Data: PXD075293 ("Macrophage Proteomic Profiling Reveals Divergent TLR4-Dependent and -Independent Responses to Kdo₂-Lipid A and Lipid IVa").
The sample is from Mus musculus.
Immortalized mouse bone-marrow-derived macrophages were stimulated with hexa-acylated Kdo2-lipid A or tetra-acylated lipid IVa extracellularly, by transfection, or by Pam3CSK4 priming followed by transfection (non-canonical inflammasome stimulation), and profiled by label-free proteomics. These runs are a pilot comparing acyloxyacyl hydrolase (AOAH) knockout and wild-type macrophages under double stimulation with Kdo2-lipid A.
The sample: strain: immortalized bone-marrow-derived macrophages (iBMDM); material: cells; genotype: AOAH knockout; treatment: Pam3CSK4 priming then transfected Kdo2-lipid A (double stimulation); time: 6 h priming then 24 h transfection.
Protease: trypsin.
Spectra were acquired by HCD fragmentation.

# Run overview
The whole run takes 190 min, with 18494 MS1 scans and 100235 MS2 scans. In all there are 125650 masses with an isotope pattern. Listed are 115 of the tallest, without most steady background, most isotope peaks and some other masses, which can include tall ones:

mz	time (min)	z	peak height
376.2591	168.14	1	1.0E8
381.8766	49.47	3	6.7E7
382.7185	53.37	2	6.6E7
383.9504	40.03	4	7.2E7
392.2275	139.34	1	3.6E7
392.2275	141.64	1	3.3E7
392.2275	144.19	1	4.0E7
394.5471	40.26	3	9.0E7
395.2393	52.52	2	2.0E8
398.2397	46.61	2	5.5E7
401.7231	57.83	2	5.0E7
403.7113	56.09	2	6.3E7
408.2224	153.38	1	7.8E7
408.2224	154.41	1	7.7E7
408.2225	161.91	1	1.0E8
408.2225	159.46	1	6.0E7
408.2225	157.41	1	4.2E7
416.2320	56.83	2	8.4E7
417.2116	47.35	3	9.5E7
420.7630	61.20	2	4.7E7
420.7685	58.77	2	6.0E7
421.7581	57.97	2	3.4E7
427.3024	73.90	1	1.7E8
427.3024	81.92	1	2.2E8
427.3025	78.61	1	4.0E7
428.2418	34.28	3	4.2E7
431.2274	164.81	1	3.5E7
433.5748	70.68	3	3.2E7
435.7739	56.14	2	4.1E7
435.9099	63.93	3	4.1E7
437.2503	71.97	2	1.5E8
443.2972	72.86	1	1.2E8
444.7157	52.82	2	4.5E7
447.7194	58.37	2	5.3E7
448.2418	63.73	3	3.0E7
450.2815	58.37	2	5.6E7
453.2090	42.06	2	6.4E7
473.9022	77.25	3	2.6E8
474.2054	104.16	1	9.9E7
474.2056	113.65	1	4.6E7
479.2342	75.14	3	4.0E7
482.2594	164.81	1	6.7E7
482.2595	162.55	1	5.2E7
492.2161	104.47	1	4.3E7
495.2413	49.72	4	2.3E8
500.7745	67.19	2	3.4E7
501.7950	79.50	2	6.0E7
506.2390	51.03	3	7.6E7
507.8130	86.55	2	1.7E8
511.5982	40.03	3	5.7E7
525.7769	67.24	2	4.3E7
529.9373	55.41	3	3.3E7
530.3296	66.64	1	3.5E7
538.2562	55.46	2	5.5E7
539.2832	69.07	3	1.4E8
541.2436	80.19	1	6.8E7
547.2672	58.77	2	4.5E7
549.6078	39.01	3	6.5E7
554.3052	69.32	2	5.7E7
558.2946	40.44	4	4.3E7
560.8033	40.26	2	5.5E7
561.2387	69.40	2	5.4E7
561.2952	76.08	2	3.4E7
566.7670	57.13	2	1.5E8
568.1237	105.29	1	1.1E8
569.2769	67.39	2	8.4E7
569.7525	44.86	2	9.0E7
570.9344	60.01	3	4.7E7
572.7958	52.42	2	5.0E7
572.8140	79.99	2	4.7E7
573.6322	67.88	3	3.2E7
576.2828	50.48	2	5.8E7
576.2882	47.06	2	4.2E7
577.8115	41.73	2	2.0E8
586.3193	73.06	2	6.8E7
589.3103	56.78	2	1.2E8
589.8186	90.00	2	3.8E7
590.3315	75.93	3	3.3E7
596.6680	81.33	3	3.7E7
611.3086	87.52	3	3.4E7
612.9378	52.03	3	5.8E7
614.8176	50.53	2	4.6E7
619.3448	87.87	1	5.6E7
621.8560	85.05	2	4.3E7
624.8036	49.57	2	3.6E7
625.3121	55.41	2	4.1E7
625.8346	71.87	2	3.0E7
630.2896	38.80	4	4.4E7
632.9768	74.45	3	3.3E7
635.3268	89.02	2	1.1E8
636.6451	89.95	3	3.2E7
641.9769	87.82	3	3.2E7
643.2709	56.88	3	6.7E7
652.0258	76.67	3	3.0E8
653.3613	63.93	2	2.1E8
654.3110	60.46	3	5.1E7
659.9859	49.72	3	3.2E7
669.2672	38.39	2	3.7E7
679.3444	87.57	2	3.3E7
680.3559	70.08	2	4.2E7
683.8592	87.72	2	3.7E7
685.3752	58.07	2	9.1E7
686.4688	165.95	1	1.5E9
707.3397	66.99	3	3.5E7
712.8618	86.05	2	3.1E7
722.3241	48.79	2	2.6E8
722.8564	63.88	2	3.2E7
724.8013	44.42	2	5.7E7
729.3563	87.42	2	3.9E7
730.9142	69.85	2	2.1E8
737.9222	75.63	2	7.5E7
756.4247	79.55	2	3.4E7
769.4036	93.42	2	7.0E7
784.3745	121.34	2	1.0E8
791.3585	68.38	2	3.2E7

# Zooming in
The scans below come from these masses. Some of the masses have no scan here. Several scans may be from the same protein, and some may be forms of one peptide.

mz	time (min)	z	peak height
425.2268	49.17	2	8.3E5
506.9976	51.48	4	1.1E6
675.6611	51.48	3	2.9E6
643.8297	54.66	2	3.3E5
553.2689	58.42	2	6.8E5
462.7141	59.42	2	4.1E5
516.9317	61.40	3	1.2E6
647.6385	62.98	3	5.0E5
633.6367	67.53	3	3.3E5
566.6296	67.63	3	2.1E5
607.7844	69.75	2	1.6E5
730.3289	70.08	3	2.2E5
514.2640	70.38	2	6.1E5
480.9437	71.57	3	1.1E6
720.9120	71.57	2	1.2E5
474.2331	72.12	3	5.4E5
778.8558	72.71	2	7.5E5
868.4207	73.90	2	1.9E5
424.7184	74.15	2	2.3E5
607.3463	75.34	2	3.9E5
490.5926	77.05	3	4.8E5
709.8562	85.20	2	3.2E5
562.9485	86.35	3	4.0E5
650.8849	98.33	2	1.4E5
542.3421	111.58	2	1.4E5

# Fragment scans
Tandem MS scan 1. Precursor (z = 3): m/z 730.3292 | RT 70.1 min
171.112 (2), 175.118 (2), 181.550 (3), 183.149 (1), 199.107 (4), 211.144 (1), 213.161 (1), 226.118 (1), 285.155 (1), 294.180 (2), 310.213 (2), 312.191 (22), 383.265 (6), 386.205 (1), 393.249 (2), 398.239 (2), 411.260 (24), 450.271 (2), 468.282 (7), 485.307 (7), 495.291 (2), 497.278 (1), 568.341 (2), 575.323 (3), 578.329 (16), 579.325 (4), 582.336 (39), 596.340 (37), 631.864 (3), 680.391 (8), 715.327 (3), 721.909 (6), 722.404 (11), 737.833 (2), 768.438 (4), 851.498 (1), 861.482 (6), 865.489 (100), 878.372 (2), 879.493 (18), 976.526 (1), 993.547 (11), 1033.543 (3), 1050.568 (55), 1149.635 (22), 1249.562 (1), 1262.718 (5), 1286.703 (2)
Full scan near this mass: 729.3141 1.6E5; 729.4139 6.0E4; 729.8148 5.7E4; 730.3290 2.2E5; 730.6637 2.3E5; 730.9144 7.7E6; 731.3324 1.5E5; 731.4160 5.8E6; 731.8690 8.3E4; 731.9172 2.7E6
ID: [Acetyl]-TEKDAQPQLEEADDDLDSK, probability 0.60 or anything else, probability 0.40
Matched peaks:
171.112 2 ?
175.118 2 ?
181.550 3 ?
183.149 1 ?
199.107 4 ?
211.144 1 ?
213.161 1 ?
226.118 1 ?
285.155 1 ?
294.180 2 ?
310.213 2 ?
312.191 22 ?
383.265 6 ?
386.205 1 ?
393.249 2 ?
398.239 2 ?
411.260 24 ?
450.271 2 ?
468.282 7 ?
485.307 7 ?
495.291 2 ?
497.278 1 ?
568.341 2 ?
575.323 3 ?
578.329 16 ?
579.325 4 ?
582.336 39 ?
596.340 37 ?
631.864 3 ?
680.391 8 ?
715.327 3 b6
721.909 6 ?
722.404 11 ?
737.833 2 y13^2+
768.438 4 ?
851.498 1 ?
861.482 6 ?
865.489 100 ?
878.372 2 y8
879.493 18 ?
976.526 1 ?
993.547 11 ?
1033.543 3 ?
1050.568 55 ?
1149.635 22 ?
1249.562 1 y11
1262.718 5 ?
1286.703 2 ?

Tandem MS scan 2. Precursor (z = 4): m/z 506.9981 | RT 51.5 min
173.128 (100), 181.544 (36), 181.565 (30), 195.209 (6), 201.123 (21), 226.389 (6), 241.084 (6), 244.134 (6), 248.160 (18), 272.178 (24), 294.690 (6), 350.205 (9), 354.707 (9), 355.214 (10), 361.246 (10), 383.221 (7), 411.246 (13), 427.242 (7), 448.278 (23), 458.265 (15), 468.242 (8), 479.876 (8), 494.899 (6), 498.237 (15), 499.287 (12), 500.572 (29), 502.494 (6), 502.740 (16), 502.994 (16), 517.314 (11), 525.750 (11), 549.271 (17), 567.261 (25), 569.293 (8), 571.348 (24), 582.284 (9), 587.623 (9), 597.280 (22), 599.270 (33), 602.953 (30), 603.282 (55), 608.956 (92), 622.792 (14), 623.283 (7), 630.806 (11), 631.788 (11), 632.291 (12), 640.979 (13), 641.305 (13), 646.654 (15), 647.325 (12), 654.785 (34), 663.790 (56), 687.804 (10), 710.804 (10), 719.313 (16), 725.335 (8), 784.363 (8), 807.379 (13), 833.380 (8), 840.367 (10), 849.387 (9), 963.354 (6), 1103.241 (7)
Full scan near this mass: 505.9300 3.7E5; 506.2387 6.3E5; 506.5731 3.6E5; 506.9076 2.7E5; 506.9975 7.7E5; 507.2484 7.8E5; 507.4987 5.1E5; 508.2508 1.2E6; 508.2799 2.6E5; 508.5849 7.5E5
ID: SLKELQEM[Oxidation]DKDDESLTK, probability 0.99
Matched peaks:
173.128 100 a2
181.544 36 ?
181.565 30 ?
195.209 6 ?
201.123 21 b2
226.389 6 ?
241.084 6 ?
244.134 6 ?
248.160 18 y2
272.178 24 ?
294.690 6 ?
350.205 9 b6^2+
354.707 9 ?
355.214 10 ?
361.246 10 y3
383.221 7 ?
411.246 13 ?
427.242 7 ?
448.278 23 y4
458.265 15 b4
468.242 8 y8^2+
479.876 8 ?
494.899 6 ?
498.237 15 ?
499.287 12 int. KELQ
500.572 29 ?
502.494 6 precursor-H2O^4+
502.740 16 precursor-NH3^4+
502.994 16 precursor-NH3^4+ 13C
517.314 11 ?
525.750 11 y9^2+
549.271 17 ?
567.261 25 ?
569.293 8 ?
571.348 24 b5
582.284 9 ?
587.623 9 ?
597.280 22 ?
599.270 33 y10^2+
602.953 30 ?
603.282 55 ?
608.956 92 y15^3+
622.792 14 ?
623.283 7 ?
630.806 11 ?
631.788 11 y11-CH4SO^2+
632.291 12 y11-CH4SO^2+ 13C
640.979 13 ?
641.305 13 ?
646.654 15 y16^3+
647.325 12 ?
654.785 34 y11-H2O^2+
663.790 56 y11^2+
687.804 10 ?
710.804 10 ?
719.313 16 y12-NH3^2+
725.335 8 ?
784.363 8 y13^2+
807.379 13 y7
833.380 8 ?
840.367 10 y14-NH3^2+
849.387 9 ?
963.354 6 ?
1103.241 7 ?

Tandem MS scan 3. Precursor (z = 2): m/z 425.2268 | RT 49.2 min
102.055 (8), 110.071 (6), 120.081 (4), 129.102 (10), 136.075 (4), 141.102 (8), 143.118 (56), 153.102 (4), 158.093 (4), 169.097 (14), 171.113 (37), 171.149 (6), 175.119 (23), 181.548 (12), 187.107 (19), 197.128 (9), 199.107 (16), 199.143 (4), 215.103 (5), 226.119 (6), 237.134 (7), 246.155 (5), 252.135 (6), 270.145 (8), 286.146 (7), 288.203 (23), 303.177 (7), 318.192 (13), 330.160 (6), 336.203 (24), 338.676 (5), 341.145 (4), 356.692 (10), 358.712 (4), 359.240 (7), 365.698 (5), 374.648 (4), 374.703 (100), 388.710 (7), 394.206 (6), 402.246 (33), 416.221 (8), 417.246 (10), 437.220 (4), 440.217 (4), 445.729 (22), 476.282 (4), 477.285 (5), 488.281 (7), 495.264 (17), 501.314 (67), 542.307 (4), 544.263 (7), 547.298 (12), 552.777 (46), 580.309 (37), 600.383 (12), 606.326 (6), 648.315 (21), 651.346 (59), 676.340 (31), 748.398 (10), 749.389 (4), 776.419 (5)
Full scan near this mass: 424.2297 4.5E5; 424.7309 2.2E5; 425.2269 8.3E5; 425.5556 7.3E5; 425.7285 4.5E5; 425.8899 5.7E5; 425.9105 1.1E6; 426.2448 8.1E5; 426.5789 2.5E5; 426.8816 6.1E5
ID: TPAYEIR, probability 0.98
Matched peaks:
102.055 8 imm E
110.071 6 ?
120.081 4 ?
129.102 10 ?
136.075 4 imm Y
141.102 8 ?
143.118 56 ?
153.102 4 ?
158.093 4 y1-NH3
169.097 14 ?
171.113 37 a2
171.149 6 ?
175.119 23 y1
181.548 12 ?
187.107 19 ?
197.128 9 ?
199.107 16 b2
199.143 4 ?
215.103 5 ?
226.119 6 ?
237.134 7 ?
246.155 5 ?
252.135 6 b3-H2O
270.145 8 b3
286.146 7 ?
288.203 23 y2
303.177 7 ?
318.192 13 ?
330.160 6 ?
336.203 24 ?
338.676 5 ?
341.145 4 ?
356.692 10 ?
358.712 4 ?
359.240 7 ?
365.698 5 y6-H2O^2+
374.648 4 ?
374.703 100 y6^2+
388.710 7 ?
394.206 6 ?
402.246 33 ?
416.221 8 precursor-H2O^2+
417.246 10 y3
437.220 4 ?
440.217 4 ?
445.729 22 ?
476.282 4 ?
477.285 5 ?
488.281 7 ?
495.264 17 ?
501.314 67 ?
542.307 4 ?
544.263 7 ?
547.298 12 ?
552.777 46 ?
580.309 37 y4
600.383 12 ?
606.326 6 ?
648.315 21 ?
651.346 59 y5
676.340 31 ?
748.398 10 y6
749.389 4 ?
776.419 5 ?

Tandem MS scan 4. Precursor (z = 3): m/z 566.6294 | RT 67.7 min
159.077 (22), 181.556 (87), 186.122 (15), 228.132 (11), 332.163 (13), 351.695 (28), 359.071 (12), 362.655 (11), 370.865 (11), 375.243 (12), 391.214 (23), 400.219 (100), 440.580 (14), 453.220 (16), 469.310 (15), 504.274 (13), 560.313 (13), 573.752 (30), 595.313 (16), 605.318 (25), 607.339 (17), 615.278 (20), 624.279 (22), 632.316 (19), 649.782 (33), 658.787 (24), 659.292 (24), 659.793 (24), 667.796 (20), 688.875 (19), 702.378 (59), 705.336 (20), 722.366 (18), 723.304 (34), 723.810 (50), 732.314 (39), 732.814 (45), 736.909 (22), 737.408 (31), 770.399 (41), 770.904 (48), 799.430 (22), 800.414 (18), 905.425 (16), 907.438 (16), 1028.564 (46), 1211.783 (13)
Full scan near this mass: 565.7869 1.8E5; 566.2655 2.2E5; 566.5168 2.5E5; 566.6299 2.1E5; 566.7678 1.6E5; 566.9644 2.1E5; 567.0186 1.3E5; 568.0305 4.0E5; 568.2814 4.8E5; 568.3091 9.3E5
ID: SAYYK[Carbamidomethyl]PLLSAEEAAK, probability 0.40 or anything else, probability 0.60
Matched peaks:
159.077 22 b2
181.556 87 ?
186.122 15 ?
228.132 11 ?
332.163 13 ?
351.695 28 ?
359.071 12 ?
362.655 11 ?
370.865 11 ?
375.243 12 ?
391.214 23 ?
400.219 100 y4-H2O
440.580 14 ?
453.220 16 ?
469.310 15 ?
504.274 13 ?
560.313 13 ?
573.752 30 ?
595.313 16 ?
605.318 25 ?
607.339 17 y11^2+
615.278 20 ?
624.279 22 ?
632.316 19 b11-NH3^2+
649.782 33 ?
658.787 24 ?
659.292 24 ?
659.793 24 ?
667.796 20 ?
688.875 19 y12^2+
702.378 59 ?
705.336 20 y7
722.366 18 ?
723.304 34 ?
723.810 50 ?
732.314 39 ?
732.814 45 ?
736.909 22 ?
737.408 31 ?
770.399 41 y13^2+
770.904 48 y13^2+ 13C
799.430 22 ?
800.414 18 y8-H2O
905.425 16 ?
907.438 16 ?
1028.564 46 y10
1211.783 13 ?

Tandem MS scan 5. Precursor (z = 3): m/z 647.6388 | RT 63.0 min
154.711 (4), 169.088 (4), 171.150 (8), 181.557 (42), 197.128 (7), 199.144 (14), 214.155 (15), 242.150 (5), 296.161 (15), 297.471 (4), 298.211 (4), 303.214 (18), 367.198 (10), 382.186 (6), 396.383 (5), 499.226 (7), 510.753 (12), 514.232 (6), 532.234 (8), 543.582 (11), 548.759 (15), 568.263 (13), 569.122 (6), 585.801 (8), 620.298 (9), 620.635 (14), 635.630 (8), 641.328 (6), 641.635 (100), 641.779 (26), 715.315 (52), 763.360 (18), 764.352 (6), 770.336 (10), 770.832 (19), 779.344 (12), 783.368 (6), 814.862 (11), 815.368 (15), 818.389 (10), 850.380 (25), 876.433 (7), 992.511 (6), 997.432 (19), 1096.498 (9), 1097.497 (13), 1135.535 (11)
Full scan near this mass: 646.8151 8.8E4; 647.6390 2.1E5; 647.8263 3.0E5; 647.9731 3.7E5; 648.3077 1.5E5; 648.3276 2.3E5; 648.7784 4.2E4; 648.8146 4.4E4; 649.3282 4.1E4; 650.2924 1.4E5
ID: QLAAQFM[Oxidation]N[Deamidated]GSLSEEDKR, probability 0.98
Matched peaks:
154.711 4 ?
169.088 4 ?
171.150 8 ?
181.557 42 ?
197.128 7 ?
199.144 14 ?
214.155 15 a2
242.150 5 b2
296.161 15 b3-NH3
297.471 4 ?
298.211 4 ?
303.214 18 y2
367.198 10 b4-NH3
382.186 6 y6^2+
396.383 5 ?
499.226 7 ?
510.753 12 y9^2+
514.232 6 ?
532.234 8 ?
543.582 11 y14^3+
548.759 15 ?
568.263 13 y10^2+
569.122 6 ?
585.801 8 ?
620.298 9 ?
620.635 14 ?
635.630 8 ?
641.328 6 ?
641.635 100 precursor-H2O^3+
641.779 26 y11^2+
715.315 52 y12^2+
763.360 18 y6
764.352 6 ?
770.336 10 y13-H2O^2+
770.832 19 y13-NH3^2+
779.344 12 y13^2+
783.368 6 ?
814.862 11 y14^2+
815.368 15 y14^2+ 13C
818.389 10 ?
850.380 25 y15^2+
876.433 7 y7
992.511 6 ?
997.432 19 ?
1096.498 9 ?
1097.497 13 ?
1135.535 11 y10

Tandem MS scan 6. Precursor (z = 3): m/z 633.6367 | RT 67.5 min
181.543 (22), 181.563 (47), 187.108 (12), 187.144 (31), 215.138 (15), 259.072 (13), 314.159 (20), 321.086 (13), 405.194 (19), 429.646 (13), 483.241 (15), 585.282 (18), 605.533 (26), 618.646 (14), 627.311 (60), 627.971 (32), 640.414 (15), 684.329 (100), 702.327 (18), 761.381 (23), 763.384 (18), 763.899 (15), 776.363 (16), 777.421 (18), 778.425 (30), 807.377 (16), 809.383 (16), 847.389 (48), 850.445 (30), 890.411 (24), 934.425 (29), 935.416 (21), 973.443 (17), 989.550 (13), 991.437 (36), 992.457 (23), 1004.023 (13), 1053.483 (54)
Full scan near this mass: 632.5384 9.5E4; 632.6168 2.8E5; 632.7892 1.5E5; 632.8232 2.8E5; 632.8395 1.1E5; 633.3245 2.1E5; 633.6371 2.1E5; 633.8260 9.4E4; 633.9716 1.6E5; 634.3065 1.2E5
ID: VDKATFM[Oxidation]VGSYGPRPEE, probability 0.90
Matched peaks:
181.543 22 ?
181.563 47 ?
187.108 12 a2
187.144 31 ?
215.138 15 ?
259.072 13 ?
314.159 20 y5^2+
321.086 13 ?
405.194 19 b7^2+
429.646 13 ?
483.241 15 b9^2+
585.282 18 ?
605.533 26 ?
618.646 14 ?
627.311 60 y5
627.971 32 precursor-NH3^3+
640.414 15 ?
684.329 100 y6
702.327 18 ?
761.381 23 ?
763.384 18 b14^2+
763.899 15 ?
776.363 16 ?
777.421 18 ?
778.425 30 ?
807.377 16 ?
809.383 16 b7
847.389 48 y7
850.445 30 ?
890.411 24 ?
934.425 29 y8
935.416 21 ?
973.443 17 y9-H2O
989.550 13 ?
991.437 36 y9
992.457 23 ?
1004.023 13 ?
1053.483 54 ?

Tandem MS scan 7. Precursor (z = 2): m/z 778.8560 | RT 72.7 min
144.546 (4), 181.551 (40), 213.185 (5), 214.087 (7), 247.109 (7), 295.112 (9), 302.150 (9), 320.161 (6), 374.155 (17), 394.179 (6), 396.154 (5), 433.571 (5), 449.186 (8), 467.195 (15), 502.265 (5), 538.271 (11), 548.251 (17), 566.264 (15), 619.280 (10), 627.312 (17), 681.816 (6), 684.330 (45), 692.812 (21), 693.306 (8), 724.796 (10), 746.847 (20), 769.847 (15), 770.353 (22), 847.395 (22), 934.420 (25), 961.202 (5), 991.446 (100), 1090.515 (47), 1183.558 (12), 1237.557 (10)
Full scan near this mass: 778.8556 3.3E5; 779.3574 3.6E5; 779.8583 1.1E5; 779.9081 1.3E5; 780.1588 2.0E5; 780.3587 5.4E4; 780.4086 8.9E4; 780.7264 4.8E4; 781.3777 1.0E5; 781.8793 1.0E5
Relative to scan 6, this peptide measures about 342.19 Da lighter. Recurring here: scan 6's y5, y6, y7, y8 and y9. Shifted by that mass: that scan's b7 to 467.195 (b4 here).
ID: ATFM[Oxidation]VGSYGPRPEE, probability 0.99
Matched peaks:
144.546 4 ?
181.551 40 ?
213.185 5 ?
214.087 7 ?
247.109 7 int. M[Oxidation]V
295.112 9 int. FM[Oxidation]
302.150 9 b3-H2O
320.161 6 b3
374.155 17 y3
394.179 6 int. FM[Oxidation]V
396.154 5 ?
433.571 5 ?
449.186 8 b4-H2O
467.195 15 b4
502.265 5 b5-CH4SO
538.271 11 a5
548.251 17 b5-H2O
566.264 15 b5
619.280 10 y11^2+
627.312 17 y5
681.816 6 ?
684.330 45 y6
692.812 21 y12^2+
693.306 8 ?
724.796 10 ?
746.847 20 ?
769.847 15 precursor-H2O^2+
770.353 22 precursor-H2O^2+ 13C
847.395 22 y7
934.420 25 y8
961.202 5 ?
991.446 100 y9
1090.515 47 y10
1183.558 12 b11
1237.557 10 y11

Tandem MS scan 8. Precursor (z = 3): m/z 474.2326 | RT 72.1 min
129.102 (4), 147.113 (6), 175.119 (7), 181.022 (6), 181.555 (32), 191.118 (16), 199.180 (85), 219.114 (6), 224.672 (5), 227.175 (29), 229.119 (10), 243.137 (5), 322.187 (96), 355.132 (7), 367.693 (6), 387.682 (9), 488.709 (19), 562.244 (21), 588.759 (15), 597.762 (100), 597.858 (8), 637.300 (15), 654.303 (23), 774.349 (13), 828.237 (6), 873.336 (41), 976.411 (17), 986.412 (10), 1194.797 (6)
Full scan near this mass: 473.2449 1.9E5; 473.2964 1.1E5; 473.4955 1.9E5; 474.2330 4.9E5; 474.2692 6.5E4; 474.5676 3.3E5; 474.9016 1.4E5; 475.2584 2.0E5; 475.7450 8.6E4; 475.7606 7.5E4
ID: IIAFSDHAEDFR, probability 0.99
Matched peaks:
129.102 4 ?
147.113 6 ?
175.119 7 y1
181.022 6 ?
181.555 32 ?
191.118 16 ?
199.180 85 a2
219.114 6 y3^2+
224.672 5 ?
227.175 29 b2
229.119 10 ?
243.137 5 ?
322.187 96 y2
355.132 7 ?
367.693 6 ?
387.682 9 y6^2+
488.709 19 y8^2+
562.244 21 y9^2+
588.759 15 y10-H2O^2+
597.762 100 y10^2+
597.858 8 ?
637.300 15 y5
654.303 23 y11^2+
774.349 13 y6
828.237 6 ?
873.336 41 ?
976.411 17 y8
986.412 10 ?
1194.797 6 ?

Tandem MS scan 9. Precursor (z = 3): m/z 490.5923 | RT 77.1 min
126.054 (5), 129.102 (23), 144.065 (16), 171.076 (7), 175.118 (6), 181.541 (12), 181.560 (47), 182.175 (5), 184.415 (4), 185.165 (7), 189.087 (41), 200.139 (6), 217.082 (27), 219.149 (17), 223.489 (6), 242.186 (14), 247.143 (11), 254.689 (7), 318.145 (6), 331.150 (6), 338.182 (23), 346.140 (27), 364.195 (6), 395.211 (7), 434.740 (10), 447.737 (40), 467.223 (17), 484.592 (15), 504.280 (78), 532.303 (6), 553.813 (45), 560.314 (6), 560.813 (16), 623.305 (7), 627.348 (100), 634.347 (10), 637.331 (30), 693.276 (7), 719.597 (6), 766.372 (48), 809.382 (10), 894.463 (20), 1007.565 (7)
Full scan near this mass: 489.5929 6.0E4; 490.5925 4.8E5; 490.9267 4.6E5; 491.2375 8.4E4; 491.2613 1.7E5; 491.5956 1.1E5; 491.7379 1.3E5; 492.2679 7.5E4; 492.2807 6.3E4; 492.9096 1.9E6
ID: DTFVLKEGIEYR, probability 0.99
Matched peaks:
126.054 5 ?
129.102 23 ?
144.065 16 ?
171.076 7 ?
175.118 6 y1
181.541 12 ?
181.560 47 ?
182.175 5 ?
184.415 4 ?
185.165 7 ?
189.087 41 a2
200.139 6 ?
217.082 27 b2
219.149 17 int. FV-CO
223.489 6 ?
242.186 14 int. LK
247.143 11 int. FV
254.689 7 ?
318.145 6 ?
331.150 6 ?
338.182 23 y2
346.140 27 b3-H2O
364.195 6 ?
395.211 7 ?
434.740 10 ?
447.737 40 y7^2+
467.223 17 y3
484.592 15 precursor-H2O^3+
504.280 78 y8^2+
532.303 6 ?
553.813 45 y9^2+
560.314 6 ?
560.813 16 ?
623.305 7 ?
627.348 100 y10^2+
634.347 10 ?
637.331 30 y5
693.276 7 ?
719.597 6 ?
766.372 48 y6
809.382 10 ?
894.463 20 y7
1007.565 7 ?

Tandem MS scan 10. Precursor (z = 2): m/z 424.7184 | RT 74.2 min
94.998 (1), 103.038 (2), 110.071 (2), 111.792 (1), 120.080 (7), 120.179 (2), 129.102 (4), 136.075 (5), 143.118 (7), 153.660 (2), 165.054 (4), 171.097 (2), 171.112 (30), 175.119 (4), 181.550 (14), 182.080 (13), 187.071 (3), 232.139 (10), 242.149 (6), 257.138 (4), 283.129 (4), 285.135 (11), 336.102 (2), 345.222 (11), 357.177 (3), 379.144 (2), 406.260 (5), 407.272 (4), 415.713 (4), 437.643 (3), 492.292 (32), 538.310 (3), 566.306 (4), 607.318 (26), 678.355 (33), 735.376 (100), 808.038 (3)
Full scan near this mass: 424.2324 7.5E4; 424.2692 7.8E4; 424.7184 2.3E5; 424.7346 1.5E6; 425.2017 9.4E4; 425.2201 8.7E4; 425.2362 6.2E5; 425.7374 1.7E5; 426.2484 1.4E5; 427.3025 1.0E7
ID: LGADLM[Oxidation]GR, probability 0.98
Matched peaks:
94.998 1 ?
103.038 2 ?
110.071 2 ?
111.792 1 ?
120.080 7 ?
120.179 2 ?
129.102 4 ?
136.075 5 ?
143.118 7 a2
153.660 2 ?
165.054 4 ?
171.097 2 ?
171.112 30 b2
175.119 4 y1
181.550 14 ?
182.080 13 ?
187.071 3 ?
232.139 10 y2
242.149 6 b3
257.138 4 ?
283.129 4 ?
285.135 11 ?
336.102 2 ?
345.222 11 ?
357.177 3 b4
379.144 2 ?
406.260 5 ?
407.272 4 ?
415.713 4 precursor-H2O^2+
437.643 3 ?
492.292 32 ?
538.310 3 ?
566.306 4 ?
607.318 26 ?
678.355 33 ?
735.376 100 ?
808.038 3 ?

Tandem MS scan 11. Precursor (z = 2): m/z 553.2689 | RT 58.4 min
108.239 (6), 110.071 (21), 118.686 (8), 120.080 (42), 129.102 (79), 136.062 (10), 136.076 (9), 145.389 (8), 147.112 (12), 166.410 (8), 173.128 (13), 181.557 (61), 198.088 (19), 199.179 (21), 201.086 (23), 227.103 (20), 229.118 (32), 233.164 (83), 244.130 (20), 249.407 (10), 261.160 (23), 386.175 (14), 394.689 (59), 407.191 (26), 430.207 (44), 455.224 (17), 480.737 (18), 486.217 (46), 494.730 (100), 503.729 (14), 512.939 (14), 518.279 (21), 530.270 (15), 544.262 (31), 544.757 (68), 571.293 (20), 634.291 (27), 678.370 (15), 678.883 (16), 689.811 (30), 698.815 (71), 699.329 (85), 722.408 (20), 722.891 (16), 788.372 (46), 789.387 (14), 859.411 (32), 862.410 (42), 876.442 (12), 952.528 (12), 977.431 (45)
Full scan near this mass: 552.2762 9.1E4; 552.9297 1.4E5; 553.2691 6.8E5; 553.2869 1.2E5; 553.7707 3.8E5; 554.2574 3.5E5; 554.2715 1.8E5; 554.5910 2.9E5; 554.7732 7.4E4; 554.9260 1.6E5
ID: KDYPFHAEV, probability 0.99
Matched peaks:
108.239 6 ?
110.071 21 imm H
118.686 8 ?
120.080 42 imm F
129.102 79 ?
136.062 10 ?
136.076 9 imm Y
145.389 8 ?
147.112 12 ?
166.410 8 ?
173.128 13 ?
181.557 61 ?
198.088 19 ?
199.179 21 ?
201.086 23 int. AE
227.103 20 b2-NH3
229.118 32 y2-H2O
233.164 83 ?
244.130 20 b2
249.407 10 ?
261.160 23 ?
386.175 14 b6-NH3^2+
394.689 59 b6^2+
407.191 26 b3
430.207 44 b7^2+
455.224 17 y4
480.737 18 ?
486.217 46 b8-NH3^2+
494.730 100 b8^2+
503.729 14 ?
512.939 14 ?
518.279 21 ?
530.270 15 ?
544.262 31 precursor-H2O^2+
544.757 68 precursor-NH3^2+
571.293 20 ?
634.291 27 b5-NH3
678.370 15 ?
678.883 16 ?
689.811 30 ?
698.815 71 ?
699.329 85 ?
722.408 20 ?
722.891 16 ?
788.372 46 b6
789.387 14 ?
859.411 32 b7
862.410 42 y7
876.442 12 ?
952.528 12 ?
977.431 45 y8

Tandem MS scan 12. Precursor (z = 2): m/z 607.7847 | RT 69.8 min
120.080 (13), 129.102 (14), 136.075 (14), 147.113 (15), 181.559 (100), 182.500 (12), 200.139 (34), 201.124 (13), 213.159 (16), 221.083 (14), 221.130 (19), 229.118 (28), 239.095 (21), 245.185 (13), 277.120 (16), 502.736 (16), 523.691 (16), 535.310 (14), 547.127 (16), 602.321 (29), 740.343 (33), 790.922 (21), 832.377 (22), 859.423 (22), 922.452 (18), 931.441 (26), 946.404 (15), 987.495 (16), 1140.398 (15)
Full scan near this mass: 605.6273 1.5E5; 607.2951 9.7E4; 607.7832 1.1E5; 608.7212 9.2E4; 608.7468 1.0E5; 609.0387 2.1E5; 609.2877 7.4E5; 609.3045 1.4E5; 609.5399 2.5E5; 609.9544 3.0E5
ID: no confident match

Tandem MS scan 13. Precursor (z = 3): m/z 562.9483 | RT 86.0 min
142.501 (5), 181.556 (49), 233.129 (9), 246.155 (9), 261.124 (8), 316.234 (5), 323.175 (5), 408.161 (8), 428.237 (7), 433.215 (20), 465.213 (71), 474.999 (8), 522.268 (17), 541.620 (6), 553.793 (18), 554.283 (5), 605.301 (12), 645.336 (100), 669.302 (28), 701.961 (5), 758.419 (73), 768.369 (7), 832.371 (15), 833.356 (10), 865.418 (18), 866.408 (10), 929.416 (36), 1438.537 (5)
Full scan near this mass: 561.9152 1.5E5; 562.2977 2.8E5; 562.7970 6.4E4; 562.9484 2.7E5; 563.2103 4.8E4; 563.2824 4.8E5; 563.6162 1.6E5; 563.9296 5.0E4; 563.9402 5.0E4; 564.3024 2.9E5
ID: RPLYDIPYM[Oxidation]FEAR, probability 0.99
Matched peaks:
142.501 5 ?
181.556 49 ?
233.129 9 int. PY-CO
246.155 9 y2
261.124 8 int. PY
316.234 5 ?
323.175 5 b5^2+
408.161 8 int. PYM[Oxidation]
428.237 7 b7^2+
433.215 20 y7-CH4SO^2+
465.213 71 y7^2+
474.999 8 ?
522.268 17 y4
541.620 6 ?
553.793 18 ?
554.283 5 ?
605.301 12 y5-CH4SO
645.336 100 b5
669.302 28 y5
701.961 5 ?
758.419 73 b6
768.369 7 y6-CH4SO
832.371 15 y6
833.356 10 ?
865.418 18 y7-CH4SO
866.408 10 ?
929.416 36 y7
1438.537 5 ?

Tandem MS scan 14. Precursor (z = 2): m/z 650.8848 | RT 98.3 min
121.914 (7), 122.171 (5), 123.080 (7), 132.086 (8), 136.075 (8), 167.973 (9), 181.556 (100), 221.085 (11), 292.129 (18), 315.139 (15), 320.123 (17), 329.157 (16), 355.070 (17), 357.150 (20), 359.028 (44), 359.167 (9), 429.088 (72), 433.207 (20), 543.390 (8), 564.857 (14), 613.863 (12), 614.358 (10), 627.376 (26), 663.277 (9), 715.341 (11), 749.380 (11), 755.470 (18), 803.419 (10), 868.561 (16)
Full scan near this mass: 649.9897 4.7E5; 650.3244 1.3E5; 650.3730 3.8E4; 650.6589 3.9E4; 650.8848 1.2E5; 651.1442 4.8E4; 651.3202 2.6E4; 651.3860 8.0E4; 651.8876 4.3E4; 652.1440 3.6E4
ID: VAKLPFVINDGK, probability 0.60 or anything else, probability 0.40
Matched peaks:
121.914 7 ?
122.171 5 ?
123.080 7 ?
132.086 8 ?
136.075 8 ?
167.973 9 ?
181.556 100 ?
221.085 11 ?
292.129 18 ?
315.139 15 ?
320.123 17 ?
329.157 16 ?
355.070 17 ?
357.150 20 ?
359.028 44 ?
359.167 9 ?
429.088 72 ?
433.207 20 y4
543.390 8 ?
564.857 14 ?
613.863 12 ?
614.358 10 ?
627.376 26 ?
663.277 9 ?
715.341 11 ?
749.380 11 ?
755.470 18 b7
803.419 10 ?
868.561 16 b8

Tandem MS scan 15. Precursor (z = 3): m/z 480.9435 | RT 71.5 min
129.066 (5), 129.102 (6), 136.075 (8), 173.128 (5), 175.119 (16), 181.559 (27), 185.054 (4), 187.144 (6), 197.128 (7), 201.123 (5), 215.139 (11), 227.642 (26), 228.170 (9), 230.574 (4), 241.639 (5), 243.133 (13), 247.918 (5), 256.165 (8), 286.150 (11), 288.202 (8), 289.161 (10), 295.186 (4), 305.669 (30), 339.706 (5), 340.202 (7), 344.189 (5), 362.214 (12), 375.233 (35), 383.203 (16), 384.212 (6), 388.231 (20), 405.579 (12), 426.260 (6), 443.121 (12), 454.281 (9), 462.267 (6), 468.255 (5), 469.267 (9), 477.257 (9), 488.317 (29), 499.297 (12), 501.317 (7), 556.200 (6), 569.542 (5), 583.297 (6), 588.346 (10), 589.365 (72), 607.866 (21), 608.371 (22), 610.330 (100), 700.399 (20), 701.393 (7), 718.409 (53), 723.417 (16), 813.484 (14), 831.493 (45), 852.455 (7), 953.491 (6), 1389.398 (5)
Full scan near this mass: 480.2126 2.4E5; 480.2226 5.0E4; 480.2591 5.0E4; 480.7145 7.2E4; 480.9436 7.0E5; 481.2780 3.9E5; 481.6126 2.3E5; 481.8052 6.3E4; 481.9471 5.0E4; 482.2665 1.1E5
ID: REPVQLETLSIR, probability 0.99
Matched peaks:
129.066 5 ?
129.102 6 ?
136.075 8 ?
173.128 5 int. LS-CO
175.119 16 y1
181.559 27 ?
185.054 4 ?
187.144 6 int. TL-CO
197.128 7 int. PV
201.123 5 int. LS
215.139 11 int. TL
227.642 26 ?
228.170 9 ?
230.574 4 ?
241.639 5 b4^2+
243.133 13 int. LE
247.918 5 ?
256.165 8 ?
286.150 11 b2
288.202 8 y2
289.161 10 ?
295.186 4 y5^2+
305.669 30 b5^2+
339.706 5 ?
340.202 7 ?
344.189 5 ?
362.214 12 b6^2+
375.233 35 y3
383.203 16 b3
384.212 6 ?
388.231 20 ?
405.579 12 ?
426.260 6 ?
443.121 12 ?
454.281 9 ?
462.267 6 ?
468.255 5 b8-H2O^2+
469.267 9 ?
477.257 9 b8^2+
488.317 29 y4
499.297 12 ?
501.317 7 ?
556.200 6 ?
569.542 5 ?
583.297 6 ?
588.346 10 ?
589.365 72 y5
607.866 21 ?
608.371 22 ?
610.330 100 b5
700.399 20 y6-H2O
701.393 7 ?
718.409 53 y6
723.417 16 b6
813.484 14 y7-H2O
831.493 45 y7
852.455 7 b7
953.491 6 ?
1389.398 5 ?

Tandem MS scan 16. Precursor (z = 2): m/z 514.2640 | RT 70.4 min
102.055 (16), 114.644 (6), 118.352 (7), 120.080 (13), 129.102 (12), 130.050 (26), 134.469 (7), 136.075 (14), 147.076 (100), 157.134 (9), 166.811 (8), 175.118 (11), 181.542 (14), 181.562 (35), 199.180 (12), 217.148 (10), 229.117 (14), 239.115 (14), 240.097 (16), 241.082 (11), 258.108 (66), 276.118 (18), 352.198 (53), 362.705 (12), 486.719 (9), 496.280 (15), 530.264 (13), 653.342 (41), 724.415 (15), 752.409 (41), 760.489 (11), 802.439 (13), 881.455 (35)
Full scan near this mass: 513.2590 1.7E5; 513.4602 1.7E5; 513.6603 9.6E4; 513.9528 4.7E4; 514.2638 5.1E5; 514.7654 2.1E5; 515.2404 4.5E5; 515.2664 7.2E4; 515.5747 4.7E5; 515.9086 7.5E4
ID: THLPGFVEQ, probability 0.99
Matched peaks:
102.055 16 imm E
114.644 6 ?
118.352 7 ?
120.080 13 imm F
129.102 12 ?
130.050 26 y1-NH3
134.469 7 ?
136.075 14 ?
147.076 100 y1
157.134 9 ?
166.811 8 ?
175.118 11 ?
181.542 14 ?
181.562 35 ?
199.180 12 ?
217.148 10 ?
229.117 14 int. VE
239.115 14 b2
240.097 16 ?
241.082 11 ?
258.108 66 y2-H2O
276.118 18 y2
352.198 53 b3
362.705 12 ?
486.719 9 ?
496.280 15 ?
530.264 13 int. PGFVE
653.342 41 b6
724.415 15 a7
752.409 41 b7
760.489 11 ?
802.439 13 ?
881.455 35 b8

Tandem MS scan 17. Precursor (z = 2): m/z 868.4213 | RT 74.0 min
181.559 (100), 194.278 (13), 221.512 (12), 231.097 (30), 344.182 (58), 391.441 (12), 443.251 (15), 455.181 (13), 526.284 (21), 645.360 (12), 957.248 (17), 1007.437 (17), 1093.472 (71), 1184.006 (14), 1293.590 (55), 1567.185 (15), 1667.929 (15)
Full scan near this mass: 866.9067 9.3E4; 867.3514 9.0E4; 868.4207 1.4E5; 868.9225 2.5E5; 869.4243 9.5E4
ID: TELVSISSSEDEGNLR, probability 0.90
Matched peaks:
181.559 100 ?
194.278 13 ?
221.512 12 ?
231.097 30 b2
344.182 58 b3
391.441 12 ?
443.251 15 b4
455.181 13 ?
526.284 21 ?
645.360 12 ?
957.248 17 ?
1007.437 17 ?
1093.472 71 y10
1184.006 14 ?
1293.590 55 y12
1567.185 15 ?
1667.929 15 ?

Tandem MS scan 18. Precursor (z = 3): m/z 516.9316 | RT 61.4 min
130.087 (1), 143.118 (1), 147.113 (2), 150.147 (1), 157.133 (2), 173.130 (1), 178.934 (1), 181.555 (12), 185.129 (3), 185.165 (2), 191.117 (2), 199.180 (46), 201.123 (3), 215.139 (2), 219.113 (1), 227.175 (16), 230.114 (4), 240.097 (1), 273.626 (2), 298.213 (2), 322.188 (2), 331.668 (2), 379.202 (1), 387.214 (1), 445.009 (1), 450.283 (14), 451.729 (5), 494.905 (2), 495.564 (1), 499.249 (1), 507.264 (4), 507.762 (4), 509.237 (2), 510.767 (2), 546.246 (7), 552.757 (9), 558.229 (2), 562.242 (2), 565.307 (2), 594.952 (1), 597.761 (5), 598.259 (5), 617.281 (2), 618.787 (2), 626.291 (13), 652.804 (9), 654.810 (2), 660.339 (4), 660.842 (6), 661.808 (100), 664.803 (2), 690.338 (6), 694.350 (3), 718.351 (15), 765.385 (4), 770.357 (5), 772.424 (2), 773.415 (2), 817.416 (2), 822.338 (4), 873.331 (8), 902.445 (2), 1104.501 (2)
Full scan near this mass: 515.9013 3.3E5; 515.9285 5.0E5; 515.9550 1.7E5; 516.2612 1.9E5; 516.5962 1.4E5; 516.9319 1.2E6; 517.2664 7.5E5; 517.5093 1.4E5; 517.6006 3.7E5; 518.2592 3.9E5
Against scan 8, the neutral mass is about 128.10 Da heavier. Recurring here: that scan's b2. Moved by the same mass, divided by the ion's charge: that scan's y2 to 450.283 (y3 here), y5 to 765.385 (y6 here), y6 to 902.445 (y7 here), y6^2+ to 451.729 (y7^2+ here), y8 to 1104.501 (y9 here).
ID: IIAFSDHAEDFRK, probability 0.99
Matched peaks:
130.087 1 y1-NH3
143.118 1 ?
147.113 2 y1
150.147 1 ?
157.133 2 int. IA-CO
173.130 1 ?
178.934 1 ?
181.555 12 ?
185.129 3 int. IA
185.165 2 ?
191.117 2 int. AF-CO
199.180 46 a2
201.123 3 ?
215.139 2 ?
219.113 1 int. AF
227.175 16 b2
230.114 4 ?
240.097 1 ?
273.626 2 ?
298.213 2 b3
322.188 2 ?
331.668 2 ?
379.202 1 ?
387.214 1 ?
445.009 1 ?
450.283 14 y3
451.729 5 y7^2+
494.905 2 ?
495.564 1 ?
499.249 1 ?
507.264 4 ?
507.762 4 ?
509.237 2 y8^2+
510.767 2 ?
546.246 7 ?
552.757 9 y9^2+
558.229 2 ?
562.242 2 ?
565.307 2 y4
594.952 1 ?
597.761 5 ?
598.259 5 ?
617.281 2 y10-H2O^2+
618.787 2 ?
626.291 13 y10^2+
652.804 9 y11-H2O^2+
654.810 2 ?
660.339 4 ?
660.842 6 ?
661.808 100 y11^2+
664.803 2 ?
690.338 6 ?
694.350 3 y5
718.351 15 y12^2+
765.385 4 y6
770.357 5 ?
772.424 2 ?
773.415 2 ?
817.416 2 ?
822.338 4 ?
873.331 8 ?
902.445 2 y7
1104.501 2 y9

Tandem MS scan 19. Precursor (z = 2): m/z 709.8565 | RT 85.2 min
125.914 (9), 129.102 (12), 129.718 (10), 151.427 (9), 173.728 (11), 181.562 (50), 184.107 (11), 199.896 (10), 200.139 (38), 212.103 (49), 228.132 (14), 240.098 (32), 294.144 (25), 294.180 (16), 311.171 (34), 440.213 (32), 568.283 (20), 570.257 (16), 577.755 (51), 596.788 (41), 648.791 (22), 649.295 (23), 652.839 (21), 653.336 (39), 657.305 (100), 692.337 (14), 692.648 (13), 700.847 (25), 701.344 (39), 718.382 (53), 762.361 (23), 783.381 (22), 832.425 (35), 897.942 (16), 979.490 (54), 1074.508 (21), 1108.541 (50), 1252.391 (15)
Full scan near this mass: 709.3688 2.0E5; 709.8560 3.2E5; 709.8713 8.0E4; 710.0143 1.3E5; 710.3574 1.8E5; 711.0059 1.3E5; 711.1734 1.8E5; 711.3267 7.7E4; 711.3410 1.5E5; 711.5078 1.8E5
ID: NPVEFNPEFVAR, probability 0.99
Matched peaks:
125.914 9 ?
129.102 12 ?
129.718 10 ?
151.427 9 ?
173.728 11 ?
181.562 50 ?
184.107 11 a2
199.896 10 ?
200.139 38 ?
212.103 49 b2
228.132 14 ?
240.098 32 ?
294.144 25 b3-NH3
294.180 16 ?
311.171 34 b3
440.213 32 b4
568.283 20 ?
570.257 16 b5-NH3
577.755 51 ?
596.788 41 ?
648.791 22 ?
649.295 23 ?
652.839 21 y11^2+
653.336 39 ?
657.305 100 ?
692.337 14 ?
692.648 13 ?
700.847 25 precursor-H2O^2+
701.344 39 precursor-NH3^2+
718.382 53 y6
762.361 23 ?
783.381 22 ?
832.425 35 y7
897.942 16 ?
979.490 54 y8
1074.508 21 b9
1108.541 50 y9
1252.391 15 ?

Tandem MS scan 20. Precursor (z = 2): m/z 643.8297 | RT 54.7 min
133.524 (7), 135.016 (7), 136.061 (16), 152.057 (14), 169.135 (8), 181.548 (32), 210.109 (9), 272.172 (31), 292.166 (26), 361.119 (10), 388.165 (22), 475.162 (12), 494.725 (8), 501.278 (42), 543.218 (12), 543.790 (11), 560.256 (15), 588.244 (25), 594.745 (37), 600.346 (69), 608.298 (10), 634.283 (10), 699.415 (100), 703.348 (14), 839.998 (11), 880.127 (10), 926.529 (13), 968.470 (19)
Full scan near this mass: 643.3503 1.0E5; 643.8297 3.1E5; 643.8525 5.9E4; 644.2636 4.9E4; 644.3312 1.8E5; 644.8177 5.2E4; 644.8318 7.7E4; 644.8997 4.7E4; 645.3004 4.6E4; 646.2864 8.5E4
ID: AEC[Carbamidomethyl]NIVVTQPR, probability 0.99
Matched peaks:
133.524 7 ?
135.016 7 ?
136.061 16 ?
152.057 14 ?
169.135 8 ?
181.548 32 ?
210.109 9 ?
272.172 31 y2
292.166 26 y5-NH3^2+
361.119 10 b3
388.165 22 int. C[Carbamidomethyl]NI
475.162 12 b4
494.725 8 ?
501.278 42 y4
543.218 12 ?
543.790 11 y9^2+
560.256 15 ?
588.244 25 b5
594.745 37 ?
600.346 69 y5
608.298 10 ?
634.283 10 ?
699.415 100 y6
703.348 14 ?
839.998 11 ?
880.127 10 ?
926.529 13 ?
968.470 19 ?

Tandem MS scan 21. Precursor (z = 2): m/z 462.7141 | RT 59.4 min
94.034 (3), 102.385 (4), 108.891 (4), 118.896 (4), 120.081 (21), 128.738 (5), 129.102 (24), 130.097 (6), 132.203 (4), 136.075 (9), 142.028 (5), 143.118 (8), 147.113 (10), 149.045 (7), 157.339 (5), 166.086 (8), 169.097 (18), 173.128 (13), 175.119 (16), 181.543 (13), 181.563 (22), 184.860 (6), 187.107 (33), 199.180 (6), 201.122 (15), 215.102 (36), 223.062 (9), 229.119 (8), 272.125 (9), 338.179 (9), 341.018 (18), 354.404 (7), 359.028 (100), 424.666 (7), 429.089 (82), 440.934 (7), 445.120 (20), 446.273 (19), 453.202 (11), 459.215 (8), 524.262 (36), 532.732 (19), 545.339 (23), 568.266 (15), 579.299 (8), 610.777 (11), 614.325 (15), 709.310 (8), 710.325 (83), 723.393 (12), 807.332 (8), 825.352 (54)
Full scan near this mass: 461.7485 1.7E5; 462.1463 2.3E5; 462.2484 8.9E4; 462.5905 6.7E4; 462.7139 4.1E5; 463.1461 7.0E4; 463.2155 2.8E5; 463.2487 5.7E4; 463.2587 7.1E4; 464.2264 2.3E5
ID: VDGEWYR, probability 0.99
Matched peaks:
94.034 3 ?
102.385 4 ?
108.891 4 ?
118.896 4 ?
120.081 21 ?
128.738 5 ?
129.102 24 ?
130.097 6 ?
132.203 4 ?
136.075 9 imm Y
142.028 5 ?
143.118 8 ?
147.113 10 ?
149.045 7 ?
157.339 5 ?
166.086 8 ?
169.097 18 ?
173.128 13 ?
175.119 16 y1
181.543 13 ?
181.563 22 ?
184.860 6 ?
187.107 33 a2
199.180 6 ?
201.122 15 ?
215.102 36 b2
223.062 9 ?
229.119 8 ?
272.125 9 b3
338.179 9 y2
341.018 18 ?
354.404 7 ?
359.028 100 ?
424.666 7 ?
429.089 82 ?
440.934 7 ?
445.120 20 ?
446.273 19 ?
453.202 11 ?
459.215 8 ?
524.262 36 y3
532.732 19 ?
545.339 23 ?
568.266 15 ?
579.299 8 ?
610.777 11 ?
614.325 15 ?
709.310 8 ?
710.325 83 y5
723.393 12 ?
807.332 8 ?
825.352 54 y6

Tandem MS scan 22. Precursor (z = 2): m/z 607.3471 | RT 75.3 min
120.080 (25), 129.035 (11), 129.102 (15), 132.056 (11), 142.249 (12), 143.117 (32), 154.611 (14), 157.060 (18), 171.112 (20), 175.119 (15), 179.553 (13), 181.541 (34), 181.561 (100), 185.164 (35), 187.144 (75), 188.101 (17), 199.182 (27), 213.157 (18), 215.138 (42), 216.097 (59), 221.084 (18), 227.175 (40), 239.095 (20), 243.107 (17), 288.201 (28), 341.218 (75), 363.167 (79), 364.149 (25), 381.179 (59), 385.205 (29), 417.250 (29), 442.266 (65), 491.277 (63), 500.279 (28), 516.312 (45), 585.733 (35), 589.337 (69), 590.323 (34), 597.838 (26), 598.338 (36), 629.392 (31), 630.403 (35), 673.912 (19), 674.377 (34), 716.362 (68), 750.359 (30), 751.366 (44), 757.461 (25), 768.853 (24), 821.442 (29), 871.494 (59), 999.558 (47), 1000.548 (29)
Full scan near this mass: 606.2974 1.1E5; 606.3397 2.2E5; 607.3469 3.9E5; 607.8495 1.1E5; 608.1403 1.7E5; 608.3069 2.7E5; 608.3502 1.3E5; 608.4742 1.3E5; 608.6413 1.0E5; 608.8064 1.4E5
ID: TLQNQLVELR, probability 0.98
Matched peaks:
120.080 25 ?
129.035 11 ?
129.102 15 ?
132.056 11 ?
142.249 12 ?
143.117 32 ?
154.611 14 ?
157.060 18 ?
171.112 20 ?
175.119 15 y1
179.553 13 ?
181.541 34 ?
181.561 100 ?
185.164 35 ?
187.144 75 a2
188.101 17 ?
199.182 27 ?
213.157 18 ?
215.138 42 b2
216.097 59 ?
221.084 18 ?
227.175 40 ?
239.095 20 ?
243.107 17 ?
288.201 28 y2
341.218 75 int. QLV
363.167 79 ?
364.149 25 ?
381.179 59 ?
385.205 29 ?
417.250 29 y3
442.266 65 ?
491.277 63 y8-H2O^2+
500.279 28 y8^2+
516.312 45 y4
585.733 35 ?
589.337 69 ?
590.323 34 ?
597.838 26 ?
598.338 36 precursor-H2O^2+
629.392 31 y5
630.403 35 ?
673.912 19 ?
674.377 34 ?
716.362 68 ?
750.359 30 ?
751.366 44 ?
757.461 25 y6
768.853 24 ?
821.442 29 ?
871.494 59 y7
999.558 47 y8
1000.548 29 ?

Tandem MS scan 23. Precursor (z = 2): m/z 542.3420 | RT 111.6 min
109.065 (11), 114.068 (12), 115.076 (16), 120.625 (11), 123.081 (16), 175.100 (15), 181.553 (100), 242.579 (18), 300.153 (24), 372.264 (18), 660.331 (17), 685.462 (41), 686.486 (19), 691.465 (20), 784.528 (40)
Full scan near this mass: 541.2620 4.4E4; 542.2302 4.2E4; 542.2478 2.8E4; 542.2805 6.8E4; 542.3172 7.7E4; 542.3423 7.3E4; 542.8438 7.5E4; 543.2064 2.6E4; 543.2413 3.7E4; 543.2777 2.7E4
ID: ADIVQLLLAK, probability 0.60 or anything else, probability 0.40
Matched peaks:
109.065 11 ?
114.068 12 ?
115.076 16 ?
120.625 11 ?
123.081 16 ?
175.100 15 ?
181.553 100 ?
242.579 18 ?
300.153 24 b3
372.264 18 ?
660.331 17 ?
685.462 41 y6
686.486 19 ?
691.465 20 ?
784.528 40 y7

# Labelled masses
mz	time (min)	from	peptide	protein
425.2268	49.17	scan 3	TPAYEIR	Dhx9 (or a close relative)
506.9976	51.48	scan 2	SLKELQEM[Oxidation]DKDDESLTK	Arhgdib
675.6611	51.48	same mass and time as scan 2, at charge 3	SLKELQEM[Oxidation]DKDDESLTK	Arhgdib
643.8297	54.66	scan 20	AEC[Carbamidomethyl]NIVVTQPR	Dhx9
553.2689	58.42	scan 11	KDYPFHAEV	Akr1b1
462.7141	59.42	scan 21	VDGEWYR	Snd1
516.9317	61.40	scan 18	IIAFSDHAEDFRK	Prdx2
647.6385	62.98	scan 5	QLAAQFM[Oxidation]N[Deamidated]GSLSEEDKR	Bid
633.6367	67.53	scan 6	VDKATFM[Oxidation]VGSYGPRPEE	Arhgdib
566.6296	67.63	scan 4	SAYYK[Carbamidomethyl]PLLSAEEAAK (only a guess)	Snd1, if the peptide is right
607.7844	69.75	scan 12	unassigned	-
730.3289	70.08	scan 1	[Acetyl]-TEKDAQPQLEEADDDLDSK (uncertain)	Arhgdib, if the peptide is right
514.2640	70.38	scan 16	THLPGFVEQ	Prdx5
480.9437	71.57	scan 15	REPVQLETLSIR	Snrpd1
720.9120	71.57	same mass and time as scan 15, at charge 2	REPVQLETLSIR	Snrpd1
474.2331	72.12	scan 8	IIAFSDHAEDFR	Prdx2
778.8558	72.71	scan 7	ATFM[Oxidation]VGSYGPRPEE	Arhgdib
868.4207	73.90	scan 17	TELVSISSSEDEGNLR	Macf1
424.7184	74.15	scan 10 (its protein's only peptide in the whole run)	LGADLM[Oxidation]GR	Adgrl2 (rests on one peptide)
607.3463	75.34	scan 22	TLQNQLVELR	Macf1
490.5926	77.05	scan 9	DTFVLKEGIEYR	Arhgdib
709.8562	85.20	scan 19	NPVEFNPEFVAR	Trmt112
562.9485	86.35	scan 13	RPLYDIPYM[Oxidation]FEAR	Snd1
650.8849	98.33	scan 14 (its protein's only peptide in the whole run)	VAKLPFVINDGK (uncertain)	Nptx1, if the peptide is right (rests on one peptide)
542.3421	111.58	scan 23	ADIVQLLLAK (uncertain)	Ostf1, if the peptide is right

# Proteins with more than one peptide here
- Scans 2, 6, 7 and 9: 4 peptides of Rho GDP-dissociation inhibitor 2 (Arhgdib, Q61599). These scans cover residues 30-46, 96-107 and 135-151 of its 200 residues. Scan 1 may belong here too.
- Scans 3 and 20: 2 peptides of ATP-dependent RNA helicase A (Dhx9, O70133). These scans cover residues 18-24 and 438-448 of its 1380 residues. 1 of the peptides could also come from a close relative.
- Scans 8 and 18: 2 peptides of Peroxiredoxin-2 (Prdx2, Q61171). These scans cover residues 55-67 of its 198 residues.
- Scans 13 and 21: 2 peptides of Staphylococcal nuclease domain-containing protein 1 (Snd1, Q78PY7). These scans cover residues 391-403 and 741-747 of its 910 residues. Scan 4 may belong here too.
- Scans 17 and 22: 2 peptides of Microtubule-actin cross-linking factor 1, isoforms 1/2/3/4 (Macf1, Q9QXZ0). These scans cover residues 572-587 and 4836-4845 of its 7354 residues.